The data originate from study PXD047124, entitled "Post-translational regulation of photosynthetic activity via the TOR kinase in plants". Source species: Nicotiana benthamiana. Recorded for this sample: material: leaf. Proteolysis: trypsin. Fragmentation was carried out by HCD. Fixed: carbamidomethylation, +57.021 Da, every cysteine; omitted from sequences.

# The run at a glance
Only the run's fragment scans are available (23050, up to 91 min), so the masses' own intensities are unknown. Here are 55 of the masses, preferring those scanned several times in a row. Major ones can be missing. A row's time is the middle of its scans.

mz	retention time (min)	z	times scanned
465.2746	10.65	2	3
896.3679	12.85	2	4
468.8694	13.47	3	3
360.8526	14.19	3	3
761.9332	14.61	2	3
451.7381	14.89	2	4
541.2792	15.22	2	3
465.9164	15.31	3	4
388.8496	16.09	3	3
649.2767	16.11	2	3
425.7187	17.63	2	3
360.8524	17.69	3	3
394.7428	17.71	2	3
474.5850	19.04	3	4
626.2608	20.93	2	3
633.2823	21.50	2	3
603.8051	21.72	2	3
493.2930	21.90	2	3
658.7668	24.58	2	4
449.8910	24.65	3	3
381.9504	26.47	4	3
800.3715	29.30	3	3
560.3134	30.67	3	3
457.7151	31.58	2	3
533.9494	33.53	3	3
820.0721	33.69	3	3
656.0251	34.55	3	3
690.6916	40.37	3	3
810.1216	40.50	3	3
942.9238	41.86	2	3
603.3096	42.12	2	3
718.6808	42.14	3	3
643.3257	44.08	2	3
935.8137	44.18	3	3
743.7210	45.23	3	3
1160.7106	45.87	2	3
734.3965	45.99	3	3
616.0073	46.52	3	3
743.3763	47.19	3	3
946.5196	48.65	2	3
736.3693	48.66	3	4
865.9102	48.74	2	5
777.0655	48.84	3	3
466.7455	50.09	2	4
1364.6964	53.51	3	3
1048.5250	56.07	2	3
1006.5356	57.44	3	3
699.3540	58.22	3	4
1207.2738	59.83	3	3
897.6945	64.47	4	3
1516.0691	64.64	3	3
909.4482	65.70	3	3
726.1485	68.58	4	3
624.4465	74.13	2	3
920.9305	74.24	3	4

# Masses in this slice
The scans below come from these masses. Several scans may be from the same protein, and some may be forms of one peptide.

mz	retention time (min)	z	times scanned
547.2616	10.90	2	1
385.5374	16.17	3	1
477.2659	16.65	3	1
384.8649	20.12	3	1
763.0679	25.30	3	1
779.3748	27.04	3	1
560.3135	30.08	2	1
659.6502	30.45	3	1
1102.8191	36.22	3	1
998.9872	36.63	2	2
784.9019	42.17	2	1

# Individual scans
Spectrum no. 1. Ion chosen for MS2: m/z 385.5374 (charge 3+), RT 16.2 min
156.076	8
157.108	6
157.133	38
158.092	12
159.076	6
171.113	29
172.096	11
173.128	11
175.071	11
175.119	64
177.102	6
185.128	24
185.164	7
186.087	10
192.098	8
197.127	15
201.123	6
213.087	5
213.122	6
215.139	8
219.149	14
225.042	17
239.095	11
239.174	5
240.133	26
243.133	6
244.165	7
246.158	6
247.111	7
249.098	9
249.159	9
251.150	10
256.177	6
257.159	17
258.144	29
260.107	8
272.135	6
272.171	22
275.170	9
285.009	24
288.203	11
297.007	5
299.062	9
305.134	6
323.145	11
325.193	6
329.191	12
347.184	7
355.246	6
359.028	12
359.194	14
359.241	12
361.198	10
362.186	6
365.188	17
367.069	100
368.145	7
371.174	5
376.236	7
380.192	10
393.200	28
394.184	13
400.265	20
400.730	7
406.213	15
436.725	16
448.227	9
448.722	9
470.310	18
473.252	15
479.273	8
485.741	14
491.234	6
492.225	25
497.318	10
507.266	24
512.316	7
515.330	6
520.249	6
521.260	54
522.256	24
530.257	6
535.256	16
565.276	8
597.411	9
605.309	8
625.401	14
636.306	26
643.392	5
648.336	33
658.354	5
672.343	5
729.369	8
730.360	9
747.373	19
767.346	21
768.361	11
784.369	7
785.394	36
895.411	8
Marked peaks: 275.170 -> y_2, 406.213 -> y_3, 535.256 -> y_4, 648.336 -> y_5, 785.394 -> y_6, 393.200 -> y_6++, 485.741 -> y_8++, 521.260 -> y_9++, 185.128 -> b_2, 507.266 -> b_5, 257.159 -> y_2-H2O, 258.144 -> y_2-NH3, 768.361 -> y_6-NH3, 448.227 -> y_7-H2O++, 448.722 -> y_7-NH3++, 157.133 -> a_2, 479.273 -> a_5, 323.145 -> internal-GQH, 380.192 -> internal-HLE, 394.184 -> internal-AGQH
Suggested sequence: IAGQHLEMQK - firm, 99%
From: Protein FLX-like 2 (LOC104228826, A0A1U7WZN3, Nicotiana sylvestris)

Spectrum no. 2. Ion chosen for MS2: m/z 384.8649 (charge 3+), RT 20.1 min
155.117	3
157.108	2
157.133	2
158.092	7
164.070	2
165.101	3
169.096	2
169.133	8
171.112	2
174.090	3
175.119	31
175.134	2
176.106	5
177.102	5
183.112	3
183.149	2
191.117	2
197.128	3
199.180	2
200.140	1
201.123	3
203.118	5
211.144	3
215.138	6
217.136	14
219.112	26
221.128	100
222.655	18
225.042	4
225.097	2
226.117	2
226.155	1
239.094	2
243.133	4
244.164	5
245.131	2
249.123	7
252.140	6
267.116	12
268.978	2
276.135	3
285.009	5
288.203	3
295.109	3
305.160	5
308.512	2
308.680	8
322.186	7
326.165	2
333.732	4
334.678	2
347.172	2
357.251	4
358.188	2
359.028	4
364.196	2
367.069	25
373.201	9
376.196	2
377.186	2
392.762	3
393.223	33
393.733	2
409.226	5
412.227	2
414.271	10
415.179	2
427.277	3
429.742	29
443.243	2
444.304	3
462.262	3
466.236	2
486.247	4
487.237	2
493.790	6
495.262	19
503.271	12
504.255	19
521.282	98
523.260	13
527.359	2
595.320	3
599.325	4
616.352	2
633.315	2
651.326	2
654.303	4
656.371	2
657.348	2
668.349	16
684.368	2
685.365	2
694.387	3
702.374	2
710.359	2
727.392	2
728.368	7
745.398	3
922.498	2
Marked peaks: 175.119 -> y_1, 444.304 -> y_3, 222.655 -> y_3++, 616.352 -> y_5, 308.680 -> y_5++, 745.398 -> y_6, 373.201 -> y_6++, 429.742 -> y_7++, 495.262 -> y_8++, 295.109 -> b_2, 157.108 -> y_1-H2O, 158.092 -> y_1-NH3, 427.277 -> y_3-NH3, 599.325 -> y_5-NH3, 728.368 -> y_6-NH3, 364.196 -> y_6-H2O++, 267.116 -> a_2, 415.179 -> internal-IEGD
Suggested sequence: YMIEGDLRR - firm, 99%
From: 30S ribosomal protein S13, chloroplastic (LOC104242325, A0A1U7Y164, Nicotiana sylvestris)

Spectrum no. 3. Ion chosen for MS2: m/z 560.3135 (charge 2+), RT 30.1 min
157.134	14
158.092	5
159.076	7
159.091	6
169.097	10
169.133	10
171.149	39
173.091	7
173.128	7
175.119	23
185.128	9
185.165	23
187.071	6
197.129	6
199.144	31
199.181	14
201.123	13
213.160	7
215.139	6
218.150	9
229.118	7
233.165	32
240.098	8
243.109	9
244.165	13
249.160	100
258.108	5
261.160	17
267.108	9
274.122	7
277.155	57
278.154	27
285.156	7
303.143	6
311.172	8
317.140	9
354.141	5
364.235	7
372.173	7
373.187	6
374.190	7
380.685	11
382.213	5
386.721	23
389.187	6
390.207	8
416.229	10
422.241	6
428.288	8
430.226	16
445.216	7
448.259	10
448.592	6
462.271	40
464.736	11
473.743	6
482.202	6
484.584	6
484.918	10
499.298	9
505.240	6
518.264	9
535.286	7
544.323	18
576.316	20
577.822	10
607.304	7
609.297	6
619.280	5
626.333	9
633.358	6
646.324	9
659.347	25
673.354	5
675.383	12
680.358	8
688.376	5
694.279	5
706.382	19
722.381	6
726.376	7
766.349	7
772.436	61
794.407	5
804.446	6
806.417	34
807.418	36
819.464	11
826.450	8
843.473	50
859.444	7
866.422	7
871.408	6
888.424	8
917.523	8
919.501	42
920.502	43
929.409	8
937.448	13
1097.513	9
Marked peaks: 218.150 -> y_2, 462.271 -> y_4, 576.316 -> y_5, 675.383 -> y_6, 772.436 -> y_7, 386.721 -> y_7++, 843.473 -> y_8, 422.241 -> y_8++, 277.155 -> b_2, 201.123 -> y_2-NH3, 826.450 -> y_8-NH3, 249.160 -> a_2, 311.172 -> internal-PVN, 626.333 -> internal-PVNPFA
Suggested sequence: YLAPVNPFAK - firm, 99%
From: Pectate lyase (LOC104245827, A0A1U7Y6Q8, Nicotiana sylvestris)

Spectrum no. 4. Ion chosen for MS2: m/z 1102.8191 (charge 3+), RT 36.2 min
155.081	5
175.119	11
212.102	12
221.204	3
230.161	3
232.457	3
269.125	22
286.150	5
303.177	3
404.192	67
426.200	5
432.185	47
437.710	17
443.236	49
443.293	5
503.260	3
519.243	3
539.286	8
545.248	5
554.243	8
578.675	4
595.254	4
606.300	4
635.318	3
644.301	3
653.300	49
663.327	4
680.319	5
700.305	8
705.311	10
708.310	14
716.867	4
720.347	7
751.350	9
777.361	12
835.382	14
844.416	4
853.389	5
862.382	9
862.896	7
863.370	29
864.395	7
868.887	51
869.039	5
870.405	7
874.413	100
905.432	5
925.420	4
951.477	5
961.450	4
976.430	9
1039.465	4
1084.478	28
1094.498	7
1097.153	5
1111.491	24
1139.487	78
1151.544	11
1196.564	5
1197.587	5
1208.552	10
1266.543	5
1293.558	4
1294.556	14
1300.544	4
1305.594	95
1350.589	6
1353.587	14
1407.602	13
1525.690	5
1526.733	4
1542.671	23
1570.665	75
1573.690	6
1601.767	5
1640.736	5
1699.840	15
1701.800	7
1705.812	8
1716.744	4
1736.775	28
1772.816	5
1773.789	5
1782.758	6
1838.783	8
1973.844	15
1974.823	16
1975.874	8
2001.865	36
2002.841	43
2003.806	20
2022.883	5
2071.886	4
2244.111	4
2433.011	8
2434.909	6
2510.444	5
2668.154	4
Marked peaks: none made
Suggested sequence: not identified

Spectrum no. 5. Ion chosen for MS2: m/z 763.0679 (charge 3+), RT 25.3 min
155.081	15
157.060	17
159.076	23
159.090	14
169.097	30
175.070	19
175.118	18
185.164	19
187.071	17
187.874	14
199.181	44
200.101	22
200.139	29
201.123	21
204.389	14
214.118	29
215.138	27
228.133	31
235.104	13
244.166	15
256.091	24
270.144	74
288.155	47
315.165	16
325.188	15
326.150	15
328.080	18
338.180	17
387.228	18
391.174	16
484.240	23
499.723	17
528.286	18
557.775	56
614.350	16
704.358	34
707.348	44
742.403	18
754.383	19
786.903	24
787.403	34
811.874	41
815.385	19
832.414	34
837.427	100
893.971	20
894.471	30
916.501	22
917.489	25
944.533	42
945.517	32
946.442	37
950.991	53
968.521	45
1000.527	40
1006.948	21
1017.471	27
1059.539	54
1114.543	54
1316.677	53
Marked peaks: 704.358 -> y_6, 832.414 -> y_7, 1059.539 -> y_9, 1316.677 -> y_12, 786.903 -> y_15++, 837.427 -> y_16++, 893.971 -> y_17++, 950.991 -> y_18++, 1000.527 -> y_19++, 175.070 -> b_2, 288.155 -> b_3, 387.228 -> b_4, 614.350 -> b_6, 315.165 -> y_5-H2O++, 815.385 -> y_7-NH3, 157.060 -> b_2-H2O, 270.144 -> b_3-H2O, 484.240 -> b_5-NH3, 787.403 -> y_15++ isotope, 894.471 -> y_17++ isotope
Suggested sequence: SSIVNLTGAQGTVNIQGEDQKK - firm, 99%
From: fructose-bisphosphatase (LOC104229474, A0A1U7X1T0, Nicotiana sylvestris)

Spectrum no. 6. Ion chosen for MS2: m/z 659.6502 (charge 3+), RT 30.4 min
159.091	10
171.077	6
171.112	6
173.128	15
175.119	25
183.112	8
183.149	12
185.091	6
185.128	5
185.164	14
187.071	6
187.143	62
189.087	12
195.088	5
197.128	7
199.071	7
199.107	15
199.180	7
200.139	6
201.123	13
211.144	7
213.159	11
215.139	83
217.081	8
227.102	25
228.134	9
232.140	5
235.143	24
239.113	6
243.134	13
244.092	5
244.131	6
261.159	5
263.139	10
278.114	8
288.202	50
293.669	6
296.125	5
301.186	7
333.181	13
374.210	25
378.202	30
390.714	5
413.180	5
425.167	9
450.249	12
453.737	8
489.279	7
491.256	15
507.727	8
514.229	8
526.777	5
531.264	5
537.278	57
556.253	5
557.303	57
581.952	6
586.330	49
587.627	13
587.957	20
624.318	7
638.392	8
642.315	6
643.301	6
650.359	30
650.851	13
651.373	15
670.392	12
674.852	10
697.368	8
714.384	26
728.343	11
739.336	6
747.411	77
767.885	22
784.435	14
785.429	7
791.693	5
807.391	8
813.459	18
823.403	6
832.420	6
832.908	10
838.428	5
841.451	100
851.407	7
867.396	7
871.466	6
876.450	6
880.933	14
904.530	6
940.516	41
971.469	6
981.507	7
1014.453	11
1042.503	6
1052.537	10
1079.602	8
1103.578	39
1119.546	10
Marked peaks: 175.119 -> y_1, 232.140 -> y_2, 450.249 -> y_4, 537.278 -> y_5, 650.359 -> y_6, 747.411 -> y_7, 374.210 -> y_7++, 876.450 -> y_8, 1119.546 -> y_10, 624.318 -> y_11++, 674.852 -> y_12++, 767.885 -> y_13++, 832.420 -> y_14++, 880.933 -> y_15++, 587.627 -> y_15+++, 217.081 -> b_2, 823.403 -> y_14-H2O++, 199.071 -> b_2-H2O, 296.125 -> b_3-H2O, 425.167 -> b_4-H2O, 189.087 -> a_2, 413.180 -> internal-PEW, 514.229 -> internal-PEWT, 159.091 -> immonium W, 587.957 -> y_15+++ isotope
Suggested sequence: ESPEWTKDQEPLSAFGR - firm, 99%
From: Lipoxygenase (9-lox, R4S2V6, Nicotiana benthamiana)

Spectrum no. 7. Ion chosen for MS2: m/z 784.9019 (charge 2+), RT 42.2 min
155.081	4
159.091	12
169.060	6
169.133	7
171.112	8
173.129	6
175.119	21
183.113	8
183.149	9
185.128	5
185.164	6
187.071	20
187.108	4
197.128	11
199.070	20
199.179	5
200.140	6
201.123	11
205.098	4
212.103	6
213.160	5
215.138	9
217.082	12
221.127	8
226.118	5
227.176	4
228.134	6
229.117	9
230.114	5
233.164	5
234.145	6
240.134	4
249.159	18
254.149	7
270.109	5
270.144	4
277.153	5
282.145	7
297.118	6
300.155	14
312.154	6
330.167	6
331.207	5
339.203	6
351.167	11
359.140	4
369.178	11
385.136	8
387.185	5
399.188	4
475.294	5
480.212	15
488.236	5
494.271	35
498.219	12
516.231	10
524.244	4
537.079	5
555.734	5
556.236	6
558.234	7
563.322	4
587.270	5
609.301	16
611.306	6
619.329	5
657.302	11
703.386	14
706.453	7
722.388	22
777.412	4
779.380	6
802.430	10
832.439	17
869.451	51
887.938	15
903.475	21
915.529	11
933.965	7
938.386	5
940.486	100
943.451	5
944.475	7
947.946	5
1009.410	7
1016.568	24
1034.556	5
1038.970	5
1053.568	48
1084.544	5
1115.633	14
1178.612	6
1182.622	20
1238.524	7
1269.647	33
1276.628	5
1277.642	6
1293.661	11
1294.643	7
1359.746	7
Marked peaks: 175.119 -> y_1, 331.207 -> y_3, 494.271 -> y_4, 609.301 -> y_5, 722.388 -> y_6, 869.451 -> y_7, 940.486 -> y_8, 1053.568 -> y_9, 1182.622 -> y_10, 1269.647 -> y_11, 187.071 -> b_2, 300.155 -> b_3, 387.185 -> b_4, 516.231 -> b_5, 169.060 -> b_2-H2O, 282.145 -> b_3-H2O, 369.178 -> b_4-H2O, 498.219 -> b_5-H2O, 611.306 -> b_6-H2O, 488.236 -> a_5, 171.112 -> internal-GL, 173.129 -> internal-LS-CO, 183.113 -> internal-LS-H2O, 185.128 -> internal-IA, 199.070 -> internal-SE-H2O, 201.123 -> internal-LS, 217.082 -> internal-SE, 229.117 -> internal-LD, 312.154 -> internal-LSE-H2O, 330.167 -> internal-LSE
Suggested sequence: EGLSEIAFLDYGVR - firm, 99%
From: Protein trichome birefringence-like 39 (LOC107811314, A0A1S4BS31, Nicotiana tabacum)
Probably co-isolated: LPM[+15.9949]FGCTDATQVLAEVEEAKK (3+, m/z 785.05): 832.439 -> y_7, 903.475 -> y_8, 1009.410 -> b_9, 1016.568 -> y_9, 1115.633 -> y_10, 1238.524 -> b_11

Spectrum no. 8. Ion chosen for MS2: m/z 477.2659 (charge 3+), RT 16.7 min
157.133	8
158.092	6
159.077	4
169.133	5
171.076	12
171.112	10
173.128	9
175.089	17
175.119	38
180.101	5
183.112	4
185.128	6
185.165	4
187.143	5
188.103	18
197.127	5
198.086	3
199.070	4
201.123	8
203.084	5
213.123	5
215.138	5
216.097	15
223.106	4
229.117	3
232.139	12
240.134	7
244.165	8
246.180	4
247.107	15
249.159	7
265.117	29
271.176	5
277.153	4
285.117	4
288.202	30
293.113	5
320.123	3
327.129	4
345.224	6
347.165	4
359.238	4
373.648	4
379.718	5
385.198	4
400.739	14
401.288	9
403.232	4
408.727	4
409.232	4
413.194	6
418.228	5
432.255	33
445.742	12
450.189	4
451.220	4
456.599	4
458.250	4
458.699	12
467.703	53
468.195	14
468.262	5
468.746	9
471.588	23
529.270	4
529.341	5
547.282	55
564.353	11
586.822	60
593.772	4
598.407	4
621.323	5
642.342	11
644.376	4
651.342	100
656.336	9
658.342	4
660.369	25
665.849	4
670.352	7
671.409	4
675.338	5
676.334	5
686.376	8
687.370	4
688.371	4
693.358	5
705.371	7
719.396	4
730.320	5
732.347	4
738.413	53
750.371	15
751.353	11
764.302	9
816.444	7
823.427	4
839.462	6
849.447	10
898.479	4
Marked peaks: 175.119 -> y_1, 359.238 -> y_3, 529.341 -> y_5, 644.376 -> y_6, 400.739 -> y_7++, 458.250 -> y_8++, 586.822 -> y_11++, 651.342 -> y_12++, 451.220 -> b_8++, 158.092 -> y_1-NH3, 898.479 -> y_8-NH3, 642.342 -> y_12-H2O++, 240.134 -> b_2-H2O, 385.198 -> b_7-NH3++, 471.588 -> p-NH3+++
Suggested sequence: KEGSIDRDAVLAR - good, 85%
From: a variant or close relative of Remorin (LOC107810092, A0A076L1Z5, Nicotiana tabacum)

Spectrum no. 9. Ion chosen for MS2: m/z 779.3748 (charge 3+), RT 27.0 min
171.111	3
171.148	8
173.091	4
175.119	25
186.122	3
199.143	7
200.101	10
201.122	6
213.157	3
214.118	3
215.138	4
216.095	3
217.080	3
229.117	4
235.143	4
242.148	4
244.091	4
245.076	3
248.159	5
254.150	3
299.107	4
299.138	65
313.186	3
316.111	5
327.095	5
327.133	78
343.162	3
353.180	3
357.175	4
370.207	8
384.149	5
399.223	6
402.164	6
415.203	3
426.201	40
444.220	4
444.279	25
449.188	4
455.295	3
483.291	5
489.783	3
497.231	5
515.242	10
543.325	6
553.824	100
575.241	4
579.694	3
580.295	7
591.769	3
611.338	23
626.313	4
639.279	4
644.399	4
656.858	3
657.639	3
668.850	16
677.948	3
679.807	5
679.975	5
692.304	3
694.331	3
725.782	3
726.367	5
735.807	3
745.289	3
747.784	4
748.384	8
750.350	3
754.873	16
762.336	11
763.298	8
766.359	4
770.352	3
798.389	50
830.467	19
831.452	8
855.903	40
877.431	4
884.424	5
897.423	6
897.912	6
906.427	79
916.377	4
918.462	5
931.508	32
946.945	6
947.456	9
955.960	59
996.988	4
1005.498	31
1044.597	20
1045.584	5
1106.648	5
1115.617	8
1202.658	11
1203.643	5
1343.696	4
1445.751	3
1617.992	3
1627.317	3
Marked peaks: 175.119 -> y_1, 543.325 -> y_5, 1106.648 -> y_10, 553.824 -> y_10++, 611.338 -> y_11++, 668.850 -> y_12++, 726.367 -> y_13++, 754.873 -> y_14++, 798.389 -> y_15++, 855.903 -> y_16++, 906.427 -> y_17++, 955.960 -> y_18++, 1005.498 -> y_19++, 327.133 -> b_2, 426.201 -> b_3, 626.313 -> b_5, 186.122 -> y_3-H2O++, 897.423 -> y_17-H2O++, 897.912 -> y_17-NH3++, 947.456 -> y_18-NH3++, 996.988 -> y_19-NH3++, 299.138 -> a_2, 171.148 -> internal-VV-CO, 199.143 -> internal-VV, 201.122 -> internal-VT, 214.118 -> internal-VN, 215.138 -> internal-TL, 217.080 -> internal-TD
Suggested sequence: YYVVTDSGDDDPVNPRPGTLR - firm, 99%
From: a variant or close relative of Pectate lyase (LOC104245827, A0A1U7Y6Q8, Nicotiana sylvestris)
Probably co-isolated: IDQSALTGESLPVTK (2+, m/z 779.92): 229.117 -> b_2, 248.159 -> y_2, 357.175 -> b_3, 444.279 -> y_4, 515.242 -> b_5, 644.399 -> y_6, 931.508 -> y_9, 1044.597 -> y_10, 1202.658 -> y_12, 1445.751 -> y_14

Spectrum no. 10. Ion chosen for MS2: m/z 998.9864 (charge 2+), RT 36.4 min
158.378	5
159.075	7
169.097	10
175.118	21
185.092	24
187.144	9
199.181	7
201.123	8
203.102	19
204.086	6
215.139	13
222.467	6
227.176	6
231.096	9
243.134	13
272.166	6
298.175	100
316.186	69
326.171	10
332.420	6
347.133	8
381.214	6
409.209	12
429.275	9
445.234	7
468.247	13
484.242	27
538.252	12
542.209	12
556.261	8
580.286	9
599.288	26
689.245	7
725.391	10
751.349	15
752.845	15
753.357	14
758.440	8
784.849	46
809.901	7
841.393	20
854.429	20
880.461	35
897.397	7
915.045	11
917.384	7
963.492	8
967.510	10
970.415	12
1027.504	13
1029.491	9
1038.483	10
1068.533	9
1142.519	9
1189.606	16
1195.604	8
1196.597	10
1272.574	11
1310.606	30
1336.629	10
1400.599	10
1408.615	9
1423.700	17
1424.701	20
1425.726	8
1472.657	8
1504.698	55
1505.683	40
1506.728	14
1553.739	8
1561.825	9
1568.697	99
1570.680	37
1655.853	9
Marked peaks: 381.214 -> y_3, 468.247 -> y_4, 599.288 -> y_5, 880.461 -> y_8, 1027.504 -> y_9, 1142.519 -> y_10, 1400.599 -> y_12, 1568.697 -> y_14, 784.849 -> y_14++, 841.393 -> y_15++, 203.102 -> b_2, 316.186 -> b_3, 429.275 -> b_4, 963.492 -> y_9-CH4SO, 1504.698 -> y_14-CH4SO, 185.092 -> b_2-H2O, 298.175 -> b_3-H2O, 169.097 -> internal-PA, 187.144 -> internal-TI-CO, 199.181 -> internal-IL-CO, 215.139 -> internal-TI, 227.176 -> internal-IL, 542.209 -> internal-PAEED, 689.245 -> internal-PAEEDM[+15.9949]
Suggested sequence: TTILPAEEDM[+15.9949]PAIMSSFK - fair, 75%
From: Glutamate--glyoxylate aminotransferase 2 (LOC104216677, A0A1U7VJI5, Nicotiana sylvestris), if the peptide is right

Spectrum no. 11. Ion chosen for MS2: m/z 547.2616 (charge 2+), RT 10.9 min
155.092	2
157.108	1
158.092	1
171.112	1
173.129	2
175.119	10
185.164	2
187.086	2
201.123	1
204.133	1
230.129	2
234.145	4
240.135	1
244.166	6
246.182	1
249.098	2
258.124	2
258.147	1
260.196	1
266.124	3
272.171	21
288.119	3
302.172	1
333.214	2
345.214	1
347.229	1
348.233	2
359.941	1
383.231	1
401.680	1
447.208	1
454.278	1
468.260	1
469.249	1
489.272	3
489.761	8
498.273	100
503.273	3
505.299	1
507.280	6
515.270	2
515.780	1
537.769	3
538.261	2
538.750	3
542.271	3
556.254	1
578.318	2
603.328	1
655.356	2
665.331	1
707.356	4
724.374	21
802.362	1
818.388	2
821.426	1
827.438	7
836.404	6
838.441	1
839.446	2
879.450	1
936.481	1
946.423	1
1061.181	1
Marked peaks: 234.145 -> y_2, 578.318 -> y_5, 707.356 -> y_6, 836.404 -> y_7, 258.124 -> b_2, 345.214 -> y_3-NH3, 818.388 -> y_7-H2O, 230.129 -> a_2, 538.261 -> p-H2O++, 538.750 -> p-NH3++
Suggested sequence: AWEESEKSK - fair, 65%
From: Remorin (LOC107810092, A0A076L1Z5, Nicotiana tabacum), if the peptide is right

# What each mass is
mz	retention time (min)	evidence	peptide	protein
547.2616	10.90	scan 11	AWEESEKSK (uncertain)	Remorin (A0A076L1Z5), if the peptide is right
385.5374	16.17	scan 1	IAGQHLEMQK	Protein FLX-like 2 (A0A1U7WZN3)
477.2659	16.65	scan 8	KEGSIDRDAVLAR	a variant or close relative of Remorin (A0A076L1Z5)
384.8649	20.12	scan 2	YMIEGDLRR	30S ribosomal protein S13, chloroplastic (A0A1U7Y164)
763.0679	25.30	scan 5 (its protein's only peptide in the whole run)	SSIVNLTGAQGTVNIQGEDQKK	fructose-bisphosphatase (A0A1U7X1T0) (rests on one peptide)
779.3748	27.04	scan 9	YYVVTDSGDDDPVNPRPGTLR	a variant or close relative of Pectate lyase (A0A1U7Y6Q8)
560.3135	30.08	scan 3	YLAPVNPFAK	Pectate lyase (A0A1U7Y6Q8)
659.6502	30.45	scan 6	ESPEWTKDQEPLSAFGR	9-lox
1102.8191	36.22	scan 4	unlabelled	-
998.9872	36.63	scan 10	TTILPAEEDM[+15.9949]PAIMSSFK (uncertain)	Glutamate--glyoxylate aminotransferase 2 (A0A1U7VJI5), if the peptide is right
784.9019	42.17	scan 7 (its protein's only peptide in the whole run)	EGLSEIAFLDYGVR	Protein trichome birefringence-like 39 (A0A1S4BS31) (rests on one peptide)

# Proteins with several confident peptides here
- Scans 3 and 9: 2 peptides of Pectate lyase (LOC104245827, A0A1U7Y6Q8, Nicotiana sylvestris) or of its close relatives.